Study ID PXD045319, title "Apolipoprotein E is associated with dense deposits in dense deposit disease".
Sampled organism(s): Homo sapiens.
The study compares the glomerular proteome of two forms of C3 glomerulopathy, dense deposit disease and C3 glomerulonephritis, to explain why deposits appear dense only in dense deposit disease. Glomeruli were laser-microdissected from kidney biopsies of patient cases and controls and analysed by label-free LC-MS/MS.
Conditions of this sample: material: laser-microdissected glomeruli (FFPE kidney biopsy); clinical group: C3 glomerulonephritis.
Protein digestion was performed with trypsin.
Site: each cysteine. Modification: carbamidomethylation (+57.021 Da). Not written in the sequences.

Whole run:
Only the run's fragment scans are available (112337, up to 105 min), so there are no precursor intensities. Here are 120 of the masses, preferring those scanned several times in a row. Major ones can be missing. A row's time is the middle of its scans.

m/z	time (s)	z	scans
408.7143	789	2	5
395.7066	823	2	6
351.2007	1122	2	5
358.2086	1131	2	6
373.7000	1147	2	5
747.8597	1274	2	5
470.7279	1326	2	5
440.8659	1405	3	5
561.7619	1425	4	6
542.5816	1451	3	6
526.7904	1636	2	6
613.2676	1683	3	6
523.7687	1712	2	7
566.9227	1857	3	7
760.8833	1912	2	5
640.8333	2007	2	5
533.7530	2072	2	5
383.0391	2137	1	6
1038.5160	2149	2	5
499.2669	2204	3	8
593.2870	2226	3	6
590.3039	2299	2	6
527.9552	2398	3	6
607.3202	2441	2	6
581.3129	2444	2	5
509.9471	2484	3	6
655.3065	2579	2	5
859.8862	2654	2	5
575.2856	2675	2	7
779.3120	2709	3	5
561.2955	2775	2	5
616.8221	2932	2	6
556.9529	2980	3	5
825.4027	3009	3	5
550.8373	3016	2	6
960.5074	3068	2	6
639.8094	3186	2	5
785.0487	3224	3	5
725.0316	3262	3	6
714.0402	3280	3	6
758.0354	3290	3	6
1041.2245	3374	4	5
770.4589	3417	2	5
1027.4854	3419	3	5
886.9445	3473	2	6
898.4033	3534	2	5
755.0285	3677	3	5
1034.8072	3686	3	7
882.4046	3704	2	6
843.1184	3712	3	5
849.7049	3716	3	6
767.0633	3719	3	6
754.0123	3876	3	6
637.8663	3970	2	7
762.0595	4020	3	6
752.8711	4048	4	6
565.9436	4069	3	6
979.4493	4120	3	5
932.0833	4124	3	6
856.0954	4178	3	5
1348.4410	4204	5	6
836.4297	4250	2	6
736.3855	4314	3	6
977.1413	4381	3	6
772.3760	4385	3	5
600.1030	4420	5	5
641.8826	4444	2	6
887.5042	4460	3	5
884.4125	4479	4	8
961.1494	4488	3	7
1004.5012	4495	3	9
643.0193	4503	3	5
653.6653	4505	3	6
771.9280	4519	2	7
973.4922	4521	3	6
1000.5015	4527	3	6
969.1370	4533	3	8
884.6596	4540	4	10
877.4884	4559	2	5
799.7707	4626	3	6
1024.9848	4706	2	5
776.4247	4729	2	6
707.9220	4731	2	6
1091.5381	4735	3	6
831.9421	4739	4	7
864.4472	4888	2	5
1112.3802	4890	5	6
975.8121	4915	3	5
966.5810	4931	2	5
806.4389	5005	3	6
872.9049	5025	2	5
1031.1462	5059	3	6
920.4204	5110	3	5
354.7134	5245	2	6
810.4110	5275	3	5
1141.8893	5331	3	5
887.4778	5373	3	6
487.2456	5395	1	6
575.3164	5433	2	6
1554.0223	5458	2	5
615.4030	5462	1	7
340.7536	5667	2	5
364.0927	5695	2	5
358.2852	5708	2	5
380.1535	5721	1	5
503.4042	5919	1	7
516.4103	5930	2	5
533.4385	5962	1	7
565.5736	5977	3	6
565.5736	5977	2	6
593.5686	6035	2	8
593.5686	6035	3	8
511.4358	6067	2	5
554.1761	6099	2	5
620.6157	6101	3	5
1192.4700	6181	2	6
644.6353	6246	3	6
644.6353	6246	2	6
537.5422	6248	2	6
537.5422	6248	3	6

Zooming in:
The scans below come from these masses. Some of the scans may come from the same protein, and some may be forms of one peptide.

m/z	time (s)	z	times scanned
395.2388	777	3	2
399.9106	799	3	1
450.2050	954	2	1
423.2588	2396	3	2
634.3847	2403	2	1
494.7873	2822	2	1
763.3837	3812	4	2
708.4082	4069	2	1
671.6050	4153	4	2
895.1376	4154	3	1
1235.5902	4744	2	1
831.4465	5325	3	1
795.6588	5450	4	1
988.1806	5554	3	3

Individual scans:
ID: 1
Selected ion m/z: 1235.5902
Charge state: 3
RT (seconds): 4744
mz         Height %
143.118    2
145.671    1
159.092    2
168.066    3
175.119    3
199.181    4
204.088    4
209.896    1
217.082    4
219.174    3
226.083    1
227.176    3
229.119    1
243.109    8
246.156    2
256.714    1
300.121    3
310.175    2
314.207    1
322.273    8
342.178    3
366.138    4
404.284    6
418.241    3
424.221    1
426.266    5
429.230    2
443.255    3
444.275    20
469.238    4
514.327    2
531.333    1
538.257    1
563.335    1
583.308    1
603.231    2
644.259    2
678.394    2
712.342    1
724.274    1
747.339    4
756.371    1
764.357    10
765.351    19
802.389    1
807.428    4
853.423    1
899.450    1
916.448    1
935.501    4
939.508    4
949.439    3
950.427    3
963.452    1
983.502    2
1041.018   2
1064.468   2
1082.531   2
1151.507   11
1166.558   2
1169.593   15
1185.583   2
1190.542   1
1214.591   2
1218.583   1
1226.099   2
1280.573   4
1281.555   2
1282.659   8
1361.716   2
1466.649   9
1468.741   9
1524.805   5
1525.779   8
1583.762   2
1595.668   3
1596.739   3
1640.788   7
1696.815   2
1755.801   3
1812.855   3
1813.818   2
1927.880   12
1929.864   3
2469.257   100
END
Proposed sequence: NQVSLTCLVKGFYPSDISVEWESN[+0.9840]GQPENNYK at M+1
P(correct): 0.85
What each peak is: 159.092 [imm W] | 226.083 [b2-NH3] | 243.109 [b2] | 310.175 [y2] | 342.178 [b3] | 424.221 [y3] | 538.257 [y4] | 747.339 [y6-NH3] | 764.357 [y6] | 916.448 [b8] | 949.439 [y8] | 1064.468 [y9] | 1151.507 [y10] | 1583.762 [b28^2+] | 1595.668 [y13] | 1640.788 [b29^2+]

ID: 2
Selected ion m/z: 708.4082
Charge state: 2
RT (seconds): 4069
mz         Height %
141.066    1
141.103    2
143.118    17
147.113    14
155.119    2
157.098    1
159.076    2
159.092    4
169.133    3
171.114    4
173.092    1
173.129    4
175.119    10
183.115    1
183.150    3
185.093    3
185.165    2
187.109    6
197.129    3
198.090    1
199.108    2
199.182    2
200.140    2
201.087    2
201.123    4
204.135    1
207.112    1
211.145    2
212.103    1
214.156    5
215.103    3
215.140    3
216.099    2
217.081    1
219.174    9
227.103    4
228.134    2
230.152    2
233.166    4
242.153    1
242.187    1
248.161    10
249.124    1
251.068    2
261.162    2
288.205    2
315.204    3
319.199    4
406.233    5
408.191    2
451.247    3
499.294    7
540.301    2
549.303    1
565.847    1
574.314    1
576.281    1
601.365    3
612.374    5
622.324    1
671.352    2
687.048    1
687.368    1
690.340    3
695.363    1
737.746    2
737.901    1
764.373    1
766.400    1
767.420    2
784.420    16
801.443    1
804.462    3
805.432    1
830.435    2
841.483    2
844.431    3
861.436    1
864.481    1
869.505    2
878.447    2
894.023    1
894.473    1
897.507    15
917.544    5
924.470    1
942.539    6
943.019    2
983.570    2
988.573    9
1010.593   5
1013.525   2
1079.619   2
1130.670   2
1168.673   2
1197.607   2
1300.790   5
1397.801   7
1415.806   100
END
Proposed sequence: DVAK[+14.0157]ALGDLISATK
P(correct): 0.90
What each peak is: 147.113 [y1] | 187.109 [a2] | 215.103 [b2] | 230.152 [y2-H2O] | 242.153 [int(ALG)] | 248.161 [y2] | 319.199 [y3] | 406.233 [y4] | 499.294 [b5] | 540.301 [b11-H2O^2+] | 565.847 [y11^2+] | 601.365 [y12^2+] | 612.374 [b6] | 766.400 [b8-H2O] | 784.420 [b8] | 804.462 [y8] | 897.507 [b9] | 917.544 [y9] | 988.573 [y10] | 1010.593 [b10] | 1079.619 [b11-H2O] | 1130.670 [y11] | 1168.673 [b12] | 1300.790 [y13]

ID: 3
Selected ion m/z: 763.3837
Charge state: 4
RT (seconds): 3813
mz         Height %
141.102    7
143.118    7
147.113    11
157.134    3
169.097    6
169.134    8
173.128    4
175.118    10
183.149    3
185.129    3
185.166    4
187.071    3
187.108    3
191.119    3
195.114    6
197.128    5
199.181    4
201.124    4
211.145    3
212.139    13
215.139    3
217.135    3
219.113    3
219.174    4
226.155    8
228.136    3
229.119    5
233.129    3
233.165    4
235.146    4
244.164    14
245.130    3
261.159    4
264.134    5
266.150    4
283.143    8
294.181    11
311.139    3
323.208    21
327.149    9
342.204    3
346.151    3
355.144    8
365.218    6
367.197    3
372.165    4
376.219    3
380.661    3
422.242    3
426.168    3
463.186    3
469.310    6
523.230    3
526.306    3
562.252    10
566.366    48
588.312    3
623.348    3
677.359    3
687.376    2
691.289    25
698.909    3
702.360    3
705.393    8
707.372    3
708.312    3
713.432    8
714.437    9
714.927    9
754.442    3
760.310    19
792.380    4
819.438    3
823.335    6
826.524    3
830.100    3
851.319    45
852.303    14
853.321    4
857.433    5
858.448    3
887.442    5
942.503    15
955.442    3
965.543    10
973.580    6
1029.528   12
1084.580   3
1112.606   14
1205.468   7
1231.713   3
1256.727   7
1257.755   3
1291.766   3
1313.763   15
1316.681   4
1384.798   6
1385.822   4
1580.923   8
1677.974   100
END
Proposed sequence: K[+14.0157]CCVECPPCPAPPVAGPSVFLFPPKPK
P(correct): 0.90
What each peak is: 141.102 [int(PA-CO)] | 147.113 [y1] | 169.097 [int(PA)] | 169.134 [int(PV-CO)] | 187.108 [int(SV)] | 195.114 [int(PP)] | 197.128 [int(PV)] | 201.124 [int(VE-CO)] | 217.135 [int(FP-CO)] | 226.155 [y2-H2O] | 228.136 [int(VAG)] | 229.119 [int(VE)] | 233.165 [int(FL-CO)] | 244.164 [y2] | 245.130 [int(FP)] | 261.159 [int(FL)] | 266.150 [int(PAP)] | 294.181 [int(PPV)] | 323.208 [int(PPK)] | 346.151 [b5^2+] | 355.144 [int(CPP)] | 365.218 [int(APPV)] | 422.242 [int(PPVAG)] | 426.168 [b6^2+] | 463.186 [b3] | 469.310 [y4] | 523.230 [int(PPCPA)] | 562.252 [b4] | 566.366 [y5] | 691.289 [b5] | 713.432 [y6] | 826.524 [y7] | 851.319 [b6] | 973.580 [y8] | 1205.468 [b9] | 1256.727 [y11] | 1313.763 [y12] | 1384.798 [y13] | 1580.923 [y15] | 1677.974 [y16]

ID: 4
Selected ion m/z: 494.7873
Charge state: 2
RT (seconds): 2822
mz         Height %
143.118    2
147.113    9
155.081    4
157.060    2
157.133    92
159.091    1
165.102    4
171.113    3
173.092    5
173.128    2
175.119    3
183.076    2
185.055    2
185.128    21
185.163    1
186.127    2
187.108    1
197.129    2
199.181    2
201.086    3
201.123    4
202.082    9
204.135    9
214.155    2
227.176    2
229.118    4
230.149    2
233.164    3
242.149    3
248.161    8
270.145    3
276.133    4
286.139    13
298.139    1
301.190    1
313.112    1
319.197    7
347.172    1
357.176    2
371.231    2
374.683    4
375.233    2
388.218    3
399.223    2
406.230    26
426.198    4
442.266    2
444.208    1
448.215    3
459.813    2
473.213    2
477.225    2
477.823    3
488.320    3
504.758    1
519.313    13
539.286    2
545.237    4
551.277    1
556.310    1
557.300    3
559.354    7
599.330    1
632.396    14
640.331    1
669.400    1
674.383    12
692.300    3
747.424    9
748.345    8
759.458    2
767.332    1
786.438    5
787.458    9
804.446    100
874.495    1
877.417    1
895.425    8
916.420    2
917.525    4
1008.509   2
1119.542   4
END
Compared with scan 2, the neutral mass is about 427.24 Da lighter. Shared peaks include scan 2's y1, y2, y3, y4, y8 and y9. Moved by the same mass: that scan's b6 to 185.128 (b2 here), b8 to 357.176 (b4 here).
Proposed sequence: ALGDLISATK
P(correct): 0.99
What each peak is: 143.118 [int(LG-CO)] | 147.113 [y1] | 155.081 [int(AT-H2O)] | 157.133 [a2] | 171.113 [int(LG)] | 173.092 [int(AT)] | 173.128 [int(IS-CO)] | 185.128 [b2] | 199.181 [int(LI-CO)] | 201.123 [int(IS)] | 214.155 [a3] | 227.176 [int(LI)] | 229.118 [int(DL)] | 230.149 [y2-H2O] | 242.149 [b3] | 248.161 [y2] | 286.139 [int(LGD)] | 301.190 [y3-H2O] | 319.197 [y3] | 357.176 [b4] | 388.218 [y4-H2O] | 399.223 [int(LGDL)] | 406.230 [y4] | 519.313 [y5] | 632.396 [y6] | 747.424 [y7] | 786.438 [y8-H2O] | 804.446 [y8] | 917.525 [y9]
Likely interfering peptide: SNIDALLSR, 2+, precursor 494.78. Ions: 175.119 [y1] | 202.082 [b2] | 375.233 [y3] | 488.320 [y4] | 559.354 [y5] | 674.383 [y6]

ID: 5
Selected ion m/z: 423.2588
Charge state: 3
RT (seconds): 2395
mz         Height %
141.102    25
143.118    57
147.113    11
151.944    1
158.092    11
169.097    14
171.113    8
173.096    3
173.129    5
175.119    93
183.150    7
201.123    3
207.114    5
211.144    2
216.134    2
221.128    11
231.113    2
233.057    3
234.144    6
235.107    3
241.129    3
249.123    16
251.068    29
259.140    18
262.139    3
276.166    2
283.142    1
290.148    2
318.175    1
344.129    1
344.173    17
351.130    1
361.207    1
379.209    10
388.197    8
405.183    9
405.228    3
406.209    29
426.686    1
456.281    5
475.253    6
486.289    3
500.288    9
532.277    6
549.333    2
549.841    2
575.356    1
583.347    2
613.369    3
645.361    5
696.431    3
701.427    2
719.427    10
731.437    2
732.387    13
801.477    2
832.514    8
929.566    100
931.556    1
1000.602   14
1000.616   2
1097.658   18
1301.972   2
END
Proposed sequence: GLPAPIEK[+14.0157]TISK
P(correct): 0.80
Next best: GLPAPIE[+14.0157]KTISK - 0.10
Localization is not certain.
What each peak is (best match): 143.118 [a2] | 147.113 [y1] | 171.113 [b2] | 216.134 [y2-H2O] | 234.144 [y2] | 456.281 [y8-H2O^2+] | 486.289 [int(IEK[+14.0157]T)] | 583.347 [int(PIEK[+14.0157]T)] | 696.431 [int(PIEK[+14.0157]TI)] | 719.427 [y6] | 832.514 [y7] | 929.566 [y8] | 1000.602 [y9] | 1097.658 [y10]

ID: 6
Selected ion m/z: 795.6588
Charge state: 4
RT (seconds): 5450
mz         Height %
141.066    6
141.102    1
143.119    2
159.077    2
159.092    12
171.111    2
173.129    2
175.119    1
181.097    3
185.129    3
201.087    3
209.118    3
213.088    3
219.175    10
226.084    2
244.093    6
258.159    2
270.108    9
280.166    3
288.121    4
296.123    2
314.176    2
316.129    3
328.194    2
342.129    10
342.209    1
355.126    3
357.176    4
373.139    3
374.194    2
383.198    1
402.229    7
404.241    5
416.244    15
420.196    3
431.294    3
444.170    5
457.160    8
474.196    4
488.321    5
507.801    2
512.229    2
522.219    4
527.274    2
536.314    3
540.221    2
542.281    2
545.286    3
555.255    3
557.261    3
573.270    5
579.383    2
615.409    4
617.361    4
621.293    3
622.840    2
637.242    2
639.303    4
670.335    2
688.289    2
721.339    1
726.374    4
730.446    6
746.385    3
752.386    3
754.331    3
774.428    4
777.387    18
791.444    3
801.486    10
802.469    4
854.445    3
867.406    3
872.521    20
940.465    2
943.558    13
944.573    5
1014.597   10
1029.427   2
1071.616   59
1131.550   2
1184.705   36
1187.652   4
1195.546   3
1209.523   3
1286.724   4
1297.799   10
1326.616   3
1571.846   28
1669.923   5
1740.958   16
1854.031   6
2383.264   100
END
Proposed sequence: GTEWVDPEDPTVIAENELLGAAAAIEAAAKK
P(correct): 0.99
What each peak is: 141.066 [b2-H2O] | 143.119 [int(LG-CO)] | 159.077 [b2] | 159.092 [imm W] | 171.111 [int(LG)] | 185.129 [int(IA)] | 201.087 [int(AE)] | 213.088 [int(DP)] | 226.084 [int(EN-H2O)] | 244.093 [int(EN)] | 270.108 [b3-H2O] | 288.121 [b3] | 316.129 [int(EW)] | 342.129 [int(DPE)] | 355.126 [int(ENE-H2O)] | 357.176 [int(NEL)] | 373.139 [int(ENE)] | 444.170 [int(AENE)] | 457.160 [int(DPED)] | 474.196 [b4] | 488.321 [y5] | 507.801 [y11^2+] | 536.314 [y12^2+] | 555.255 [b5-H2O] | 573.270 [b5] | 617.361 [y6] | 639.303 [int(PEDPTV)] | 688.289 [b6] | 730.446 [y7] | 801.486 [y8] | 872.521 [y9] | 943.558 [y10] | 1014.597 [y11] | 1029.427 [b9] | 1071.616 [y12] | 1184.705 [y13] | 1209.523 [b11-H2O] | 1297.799 [y14] | 1669.923 [y17] | 1740.958 [y18] | 1854.031 [y19]

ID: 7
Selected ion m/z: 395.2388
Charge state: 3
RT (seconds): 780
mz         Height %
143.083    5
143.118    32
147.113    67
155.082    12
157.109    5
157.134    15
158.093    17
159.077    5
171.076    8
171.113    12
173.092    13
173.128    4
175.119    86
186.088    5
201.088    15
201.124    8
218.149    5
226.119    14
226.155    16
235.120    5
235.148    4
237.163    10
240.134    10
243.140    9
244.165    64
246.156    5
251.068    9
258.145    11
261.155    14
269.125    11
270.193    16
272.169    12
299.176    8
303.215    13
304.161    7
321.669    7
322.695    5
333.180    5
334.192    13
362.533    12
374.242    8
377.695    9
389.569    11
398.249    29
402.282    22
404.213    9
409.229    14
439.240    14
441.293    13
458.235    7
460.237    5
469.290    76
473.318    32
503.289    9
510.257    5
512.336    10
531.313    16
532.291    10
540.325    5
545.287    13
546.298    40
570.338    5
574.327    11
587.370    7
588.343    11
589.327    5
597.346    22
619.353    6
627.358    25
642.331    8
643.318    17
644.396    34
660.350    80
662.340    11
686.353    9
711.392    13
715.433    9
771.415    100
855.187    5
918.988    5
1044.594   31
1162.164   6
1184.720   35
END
Proposed sequence: RLQAAGNAVKR
P(correct): 0.99
What each peak is: 157.109 [y1-H2O] | 158.093 [y1-NH3] | 175.119 [y1] | 235.148 [b4^2+] | 237.163 [y4^2+] | 270.193 [b2] | 299.176 [b6^2+] | 303.215 [y2] | 322.695 [y6^2+] | 389.569 [parent-NH3^3+] | 398.249 [b3] | 402.282 [y3] | 441.293 [a4] | 469.290 [b4] | 473.318 [y4] | 540.325 [b5] | 570.338 [y5-NH3] | 587.370 [y5] | 597.346 [b6] | 627.358 [y6-NH3] | 644.396 [y6] | 711.392 [b7] | 715.433 [y7]

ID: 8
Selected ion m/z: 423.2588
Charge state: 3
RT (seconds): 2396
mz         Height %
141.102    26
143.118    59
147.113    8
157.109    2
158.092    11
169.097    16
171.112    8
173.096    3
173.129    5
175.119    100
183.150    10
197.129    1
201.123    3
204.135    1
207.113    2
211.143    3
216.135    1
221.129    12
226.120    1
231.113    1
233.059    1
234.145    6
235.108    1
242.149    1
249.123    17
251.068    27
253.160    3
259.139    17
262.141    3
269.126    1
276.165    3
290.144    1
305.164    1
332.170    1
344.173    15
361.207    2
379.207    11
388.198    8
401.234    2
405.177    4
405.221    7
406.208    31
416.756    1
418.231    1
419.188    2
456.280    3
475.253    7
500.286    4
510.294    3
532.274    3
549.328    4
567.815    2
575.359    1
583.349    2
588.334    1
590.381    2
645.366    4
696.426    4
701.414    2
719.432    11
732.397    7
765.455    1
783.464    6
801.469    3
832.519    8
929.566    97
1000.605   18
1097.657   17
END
Proposed sequence: GLPAPIEK[+14.0157]TISK
P(correct): 0.85
What each peak is: 143.118 [a2] | 147.113 [y1] | 171.112 [b2] | 216.135 [y2-H2O] | 234.145 [y2] | 416.756 [y7^2+] | 456.280 [y8-H2O^2+] | 549.328 [y10^2+] | 590.381 [y5] | 696.426 [int(PIEK[+14.0157]TI)] | 701.414 [y6-H2O] | 719.432 [y6] | 832.519 [y7] | 929.566 [y8] | 1000.605 [y9] | 1097.657 [y10]

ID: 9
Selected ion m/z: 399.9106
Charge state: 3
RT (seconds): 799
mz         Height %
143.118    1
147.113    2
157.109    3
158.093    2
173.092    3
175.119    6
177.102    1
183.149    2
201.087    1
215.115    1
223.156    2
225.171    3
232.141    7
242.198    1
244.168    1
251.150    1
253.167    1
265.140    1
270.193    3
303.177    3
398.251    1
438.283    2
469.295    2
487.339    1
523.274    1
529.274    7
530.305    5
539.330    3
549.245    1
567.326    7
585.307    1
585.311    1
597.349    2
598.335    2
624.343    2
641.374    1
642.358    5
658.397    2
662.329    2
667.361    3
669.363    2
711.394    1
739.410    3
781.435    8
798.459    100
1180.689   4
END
Proposed sequence: RLQAAGNAVK[+14.0157]R
P(correct): 0.40
What each peak is: 157.109 [y1-H2O] | 158.093 [y1-NH3] | 175.119 [y1] | 242.198 [a2] | 244.168 [y4^2+] | 253.167 [b2-NH3] | 270.193 [b2] | 398.251 [b3] | 469.295 [b4] | 487.339 [y4] | 597.349 [b6] | 641.374 [y6-NH3] | 658.397 [y6] | 711.394 [b7]

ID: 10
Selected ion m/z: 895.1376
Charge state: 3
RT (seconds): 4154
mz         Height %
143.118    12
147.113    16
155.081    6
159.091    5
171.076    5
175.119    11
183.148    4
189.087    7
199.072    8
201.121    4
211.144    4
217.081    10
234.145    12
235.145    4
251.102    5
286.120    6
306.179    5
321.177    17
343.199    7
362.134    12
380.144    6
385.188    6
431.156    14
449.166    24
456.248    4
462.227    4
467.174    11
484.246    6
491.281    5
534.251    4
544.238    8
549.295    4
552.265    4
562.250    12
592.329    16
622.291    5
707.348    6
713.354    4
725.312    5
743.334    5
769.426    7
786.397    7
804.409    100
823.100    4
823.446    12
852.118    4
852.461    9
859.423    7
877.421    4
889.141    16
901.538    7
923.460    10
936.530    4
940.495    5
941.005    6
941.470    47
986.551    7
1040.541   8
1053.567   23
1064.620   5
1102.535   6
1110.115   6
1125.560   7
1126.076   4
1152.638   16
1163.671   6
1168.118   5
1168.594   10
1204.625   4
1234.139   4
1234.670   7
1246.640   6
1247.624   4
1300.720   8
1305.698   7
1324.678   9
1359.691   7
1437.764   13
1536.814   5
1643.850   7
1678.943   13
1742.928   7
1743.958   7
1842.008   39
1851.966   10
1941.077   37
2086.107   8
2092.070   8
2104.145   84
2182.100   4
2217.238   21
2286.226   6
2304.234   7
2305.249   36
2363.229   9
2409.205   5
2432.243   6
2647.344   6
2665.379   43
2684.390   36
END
Proposed sequence: ESYSIYIYKVLK[+27.9949]QVHPDTGISSK
P(correct): 0.90
What each peak is: 147.113 [y1] | 189.087 [a2] | 199.072 [b2-H2O] | 201.121 [int(SI)] | 217.081 [b2] | 234.145 [y2] | 251.102 [int(SY)] | 321.177 [y3] | 362.134 [b3-H2O] | 380.144 [b3] | 449.166 [b4-H2O] | 462.227 [y9-H2O^2+] | 467.174 [b4] | 491.281 [y5] | 562.250 [b5-H2O] | 592.329 [y6] | 707.348 [y7] | 725.312 [b6-H2O] | 743.334 [b6] | 786.397 [y8-H2O] | 804.409 [y8] | 852.118 [y22^3+] | 889.141 [parent-H2O^3+] | 923.460 [y9-H2O] | 940.495 [b15^2+] | 941.005 [b15^2+ M+1] | 941.470 [y9] | 1040.541 [y10] | 1125.560 [b19^2+] | 1152.638 [y20^2+] | 1168.594 [y11] | 1246.640 [b10] | 1324.678 [y12] | 1437.764 [y13] | 1536.814 [y14] | 1643.850 [b13] | 1742.928 [b14] | 1941.077 [y17] | 2086.107 [y18-H2O] | 2092.070 [b17] | 2104.145 [y18] | 2217.238 [y19] | 2286.226 [y20-H2O] | 2304.234 [y20] | 2363.229 [b20] | 2432.243 [b21-H2O]

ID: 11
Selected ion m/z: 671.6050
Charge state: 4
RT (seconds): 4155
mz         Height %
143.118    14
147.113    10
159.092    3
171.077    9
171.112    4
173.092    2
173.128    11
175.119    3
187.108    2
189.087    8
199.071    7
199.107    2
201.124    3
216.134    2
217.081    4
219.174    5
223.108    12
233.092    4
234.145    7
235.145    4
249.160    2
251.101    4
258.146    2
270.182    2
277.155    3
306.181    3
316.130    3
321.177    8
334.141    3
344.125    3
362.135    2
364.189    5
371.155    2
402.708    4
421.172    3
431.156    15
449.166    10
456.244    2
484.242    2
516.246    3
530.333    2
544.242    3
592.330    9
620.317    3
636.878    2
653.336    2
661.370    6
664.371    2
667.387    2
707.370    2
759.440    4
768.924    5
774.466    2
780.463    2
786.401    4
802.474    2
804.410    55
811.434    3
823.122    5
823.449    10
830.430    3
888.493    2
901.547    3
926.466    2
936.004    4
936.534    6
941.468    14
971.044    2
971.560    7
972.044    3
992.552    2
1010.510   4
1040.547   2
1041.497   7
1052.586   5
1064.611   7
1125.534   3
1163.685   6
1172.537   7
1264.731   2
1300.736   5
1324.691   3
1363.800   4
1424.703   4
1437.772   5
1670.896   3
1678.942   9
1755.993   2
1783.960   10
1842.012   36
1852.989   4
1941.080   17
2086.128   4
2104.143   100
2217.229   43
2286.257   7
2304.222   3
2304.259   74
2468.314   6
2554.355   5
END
Same neutral mass as scan 10, at another charge and at about the same time. Recurring here: scan 10's y9, y10, y12, y13, y17, y18, y19 and y20.
Proposed sequence: ESYSIYIYKVLK[+27.9949]QVHPDTGISSK
P(correct): 0.85
What each peak is: 143.118 [int(GI-CO)] | 147.113 [y1] | 171.112 [int(GI)] | 173.128 [int(SI-CO)] | 189.087 [a2] | 199.071 [b2-H2O] | 201.124 [int(SI)] | 216.134 [y2-H2O] | 217.081 [b2] | 223.108 [int(SY-CO)] | 233.092 [int(SY-H2O)] | 234.145 [y2] | 249.160 [int(IY-CO)] | 251.101 [int(SY)] | 258.146 [int(GIS)] | 270.182 [int(LK[+27.9949])] | 277.155 [int(IY)] | 321.177 [y3] | 362.135 [b3-H2O] | 364.189 [int(YSI)] | 371.155 [int(PDTG)] | 402.708 [y8^2+] | 449.166 [b4-H2O] | 484.242 [int(PDTGI)] | 592.330 [y6] | 768.924 [y14^2+] | 786.401 [y8-H2O] | 804.410 [y8] | 941.468 [y9] | 971.044 [y17^2+] | 1040.547 [y10] | 1052.586 [y18^2+] | 1324.691 [y12] | 1437.772 [y13] | 1941.080 [y17] | 2086.128 [y18-H2O] | 2104.143 [y18] | 2217.229 [y19] | 2286.257 [y20-H2O] | 2304.259 [y20] | 2554.355 [y22]

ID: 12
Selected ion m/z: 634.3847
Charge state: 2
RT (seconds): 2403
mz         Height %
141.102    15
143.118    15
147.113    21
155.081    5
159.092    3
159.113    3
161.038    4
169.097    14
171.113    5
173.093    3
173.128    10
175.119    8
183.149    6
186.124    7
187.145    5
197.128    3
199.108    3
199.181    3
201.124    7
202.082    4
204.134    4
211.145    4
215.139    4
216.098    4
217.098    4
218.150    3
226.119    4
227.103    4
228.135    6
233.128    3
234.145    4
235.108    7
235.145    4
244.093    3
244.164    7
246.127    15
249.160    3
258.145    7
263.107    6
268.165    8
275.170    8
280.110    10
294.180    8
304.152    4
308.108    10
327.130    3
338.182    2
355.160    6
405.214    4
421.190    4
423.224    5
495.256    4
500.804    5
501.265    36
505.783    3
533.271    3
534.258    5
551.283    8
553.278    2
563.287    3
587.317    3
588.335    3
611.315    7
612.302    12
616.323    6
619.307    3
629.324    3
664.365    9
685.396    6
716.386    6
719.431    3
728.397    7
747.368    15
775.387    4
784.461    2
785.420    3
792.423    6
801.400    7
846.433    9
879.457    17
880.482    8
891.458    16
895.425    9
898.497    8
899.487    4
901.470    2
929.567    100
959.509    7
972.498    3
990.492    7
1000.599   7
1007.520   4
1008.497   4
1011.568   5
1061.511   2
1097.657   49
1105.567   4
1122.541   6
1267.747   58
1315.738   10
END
Same neutral mass as scan 8, in a different charge state and at about the same time. The peaks in common include that scan's b2, y1, y2, y6, y8, y9 and y10.
Proposed sequence: GLPAPIEK[+14.0157]TISK
P(correct): 0.80
Next best: GLPAPIE[+14.0157]KTISK - 0.10
Localization is not certain.
What each peak is (best match): 143.118 [a2] | 147.113 [y1] | 171.113 [b2] | 234.145 [y2] | 268.165 [b3] | 500.804 [y9^2+] | 719.431 [y6] | 929.567 [y8] | 1000.599 [y9] | 1097.657 [y10]

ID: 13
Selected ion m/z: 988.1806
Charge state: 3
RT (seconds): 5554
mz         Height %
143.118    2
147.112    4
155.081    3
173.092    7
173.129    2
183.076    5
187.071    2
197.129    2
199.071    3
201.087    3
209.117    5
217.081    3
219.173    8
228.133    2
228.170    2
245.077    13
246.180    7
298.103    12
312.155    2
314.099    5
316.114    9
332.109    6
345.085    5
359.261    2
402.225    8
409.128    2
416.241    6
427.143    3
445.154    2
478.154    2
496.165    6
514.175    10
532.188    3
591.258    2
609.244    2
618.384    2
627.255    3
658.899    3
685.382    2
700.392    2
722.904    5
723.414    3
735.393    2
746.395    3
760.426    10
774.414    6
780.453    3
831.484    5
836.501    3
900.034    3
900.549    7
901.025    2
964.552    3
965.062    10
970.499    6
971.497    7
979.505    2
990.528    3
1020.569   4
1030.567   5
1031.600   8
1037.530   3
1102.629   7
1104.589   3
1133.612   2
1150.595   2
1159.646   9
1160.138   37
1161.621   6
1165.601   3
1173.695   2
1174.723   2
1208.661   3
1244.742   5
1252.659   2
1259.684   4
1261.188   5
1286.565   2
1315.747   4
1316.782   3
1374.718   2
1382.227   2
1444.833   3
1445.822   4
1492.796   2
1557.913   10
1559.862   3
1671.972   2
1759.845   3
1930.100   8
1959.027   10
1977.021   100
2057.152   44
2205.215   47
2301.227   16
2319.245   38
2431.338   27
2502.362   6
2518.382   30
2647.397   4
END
Proposed sequence: EADESLNFEEQILEAAK[+14.0157]SIAAATSALVK
P(correct): 0.85
What each peak is: 147.112 [y1] | 173.092 [a2] | 183.076 [b2-H2O] | 201.087 [b2] | 228.170 [y2-H2O] | 246.180 [y2] | 298.103 [b3-H2O] | 314.099 [int(DES-H2O)] | 316.114 [b3] | 332.109 [int(DES)] | 359.261 [y3] | 427.143 [b4-H2O] | 445.154 [b4] | 514.175 [b5-H2O] | 532.188 [b5] | 618.384 [y6] | 627.255 [b6-H2O] | 831.484 [y9] | 900.034 [y18^2+] | 964.552 [y19^2+] | 1020.569 [y20-NH3^2+] | 1031.600 [y11] | 1102.629 [y21^2+] | 1159.646 [y22^2+] | 1244.742 [y13] | 1259.684 [y24^2+] | 1444.833 [y15] | 1557.913 [y16] | 2057.152 [y20] | 2301.227 [y22-NH3] | 2431.338 [y23] | 2518.382 [y24] | 2647.397 [y25]

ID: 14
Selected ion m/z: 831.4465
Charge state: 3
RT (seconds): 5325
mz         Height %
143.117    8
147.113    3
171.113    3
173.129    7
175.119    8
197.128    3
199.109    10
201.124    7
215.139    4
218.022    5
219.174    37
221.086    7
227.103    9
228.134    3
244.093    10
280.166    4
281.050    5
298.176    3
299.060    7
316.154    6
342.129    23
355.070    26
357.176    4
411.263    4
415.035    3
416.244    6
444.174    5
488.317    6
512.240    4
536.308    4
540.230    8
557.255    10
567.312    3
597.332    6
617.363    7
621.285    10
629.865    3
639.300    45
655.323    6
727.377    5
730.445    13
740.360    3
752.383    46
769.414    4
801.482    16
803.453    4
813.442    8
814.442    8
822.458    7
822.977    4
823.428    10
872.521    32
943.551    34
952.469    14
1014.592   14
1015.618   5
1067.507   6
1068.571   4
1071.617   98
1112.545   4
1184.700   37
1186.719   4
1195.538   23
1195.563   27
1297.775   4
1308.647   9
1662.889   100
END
Compared with scan 6, this peptide measures about 687.29 Da lighter. Shared peaks include scan 6's y8, y9, y10, y11, y12, y12^2+, y13 and y14.
Proposed sequence: PEDPTVIAENELLGAAAAIEAAAKK
P(correct): 0.99
What each peak is: 143.117 [int(LG-CO)] | 147.113 [y1] | 171.113 [int(LG)] | 173.129 [int(TV-CO)] | 199.109 [a2] | 201.124 [int(TV)] | 227.103 [b2] | 244.093 [int(EN)] | 280.166 [int(PTV-H2O)] | 298.176 [int(PTV)] | 342.129 [b3] | 357.176 [int(NEL)] | 411.263 [int(PTVI)] | 444.174 [int(AENE)] | 488.317 [y5] | 536.308 [y12^2+] | 540.230 [b5] | 617.363 [y6] | 621.285 [b6-H2O] | 639.300 [b6] | 730.445 [y7] | 752.383 [b7] | 801.482 [y8] | 823.428 [b8] | 872.521 [y9] | 943.551 [y10] | 952.469 [b9] | 1014.592 [y11] | 1071.617 [y12] | 1184.700 [y13] | 1195.538 [b11] | 1297.775 [y14] | 1308.647 [b12]

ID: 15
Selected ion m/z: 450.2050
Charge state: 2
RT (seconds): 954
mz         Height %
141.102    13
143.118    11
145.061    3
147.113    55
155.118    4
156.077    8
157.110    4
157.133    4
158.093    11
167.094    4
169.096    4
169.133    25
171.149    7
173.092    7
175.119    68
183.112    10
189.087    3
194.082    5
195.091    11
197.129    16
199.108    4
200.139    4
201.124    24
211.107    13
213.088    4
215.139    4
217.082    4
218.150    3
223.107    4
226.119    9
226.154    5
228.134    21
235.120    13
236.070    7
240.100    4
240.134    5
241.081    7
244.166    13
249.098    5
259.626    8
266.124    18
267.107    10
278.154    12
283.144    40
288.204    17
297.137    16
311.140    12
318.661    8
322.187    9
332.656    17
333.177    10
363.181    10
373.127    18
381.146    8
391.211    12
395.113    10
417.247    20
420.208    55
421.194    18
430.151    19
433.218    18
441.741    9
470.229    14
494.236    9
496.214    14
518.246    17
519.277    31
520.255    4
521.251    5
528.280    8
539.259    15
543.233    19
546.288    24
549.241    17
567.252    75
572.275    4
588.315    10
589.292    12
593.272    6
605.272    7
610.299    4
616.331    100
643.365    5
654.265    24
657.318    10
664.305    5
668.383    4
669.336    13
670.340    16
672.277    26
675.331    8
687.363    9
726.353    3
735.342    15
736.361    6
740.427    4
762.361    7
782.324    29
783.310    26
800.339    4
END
Proposed sequence: VQELGHGC
P(correct): 0.90
What each peak is: 200.139 [a2] | 211.107 [b2-NH3] | 228.134 [b2] | 236.070 [y2] | 373.127 [y3] | 430.151 [y4] | 543.233 [y5] | 654.265 [y6-H2O] | 672.277 [y6] | 782.324 [y7-H2O] | 783.310 [y7-NH3] | 800.339 [y7]

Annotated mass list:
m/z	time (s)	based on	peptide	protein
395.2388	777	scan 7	RLQAAGNAVKR	TLN1 (or a close relative)
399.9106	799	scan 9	RLQAAGNAVK[+14.0157]R (only a guess)	TLN1 (or a close relative), if the peptide is right
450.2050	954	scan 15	VQELGHGC	TLN1
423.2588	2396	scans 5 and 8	GLPAPIEK[+14.0157]TISK	IGHG2
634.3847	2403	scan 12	GLPAPIEK[+14.0157]TISK (site uncertain)	IGHG2
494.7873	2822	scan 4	ALGDLISATK	TLN1
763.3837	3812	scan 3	K[+14.0157]CCVECPPCPAPPVAGPSVFLFPPKPK	IGHG2
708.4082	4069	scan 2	DVAK[+14.0157]ALGDLISATK	TLN1
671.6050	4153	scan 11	ESYSIYIYKVLK[+27.9949]QVHPDTGISSK	H2BC1
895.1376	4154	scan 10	ESYSIYIYKVLK[+27.9949]QVHPDTGISSK	H2BC1
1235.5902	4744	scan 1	NQVSLTCLVKGFYPSDISVEWESN[+0.9840]GQPENNYK at M+1	IGHG2
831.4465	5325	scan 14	PEDPTVIAENELLGAAAAIEAAAKK	TLN1
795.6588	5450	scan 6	GTEWVDPEDPTVIAENELLGAAAAIEAAAKK	TLN1
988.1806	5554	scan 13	EADESLNFEEQILEAAK[+14.0157]SIAAATSALVK	TLN1

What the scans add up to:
- Scans 1, 3, 5, 8 and 12: 3 peptides of Immunoglobulin heavy constant gamma 2 (IGHG2, P01859). These scans cover residues 101-127, 206-217 and 240-271 of its 395 residues.
- Scans 2, 4, 6, 7, 13, 14 and 15: 7 peptides of Talin-1 (TLN1, Q9Y490). These scans cover residues 1920-1927, 2086-2099, 2292-2322, 2334-2361 and 2455-2465 of its 2541 residues. 1 of the peptides could also come from a close relative. Scan 9 may belong here too.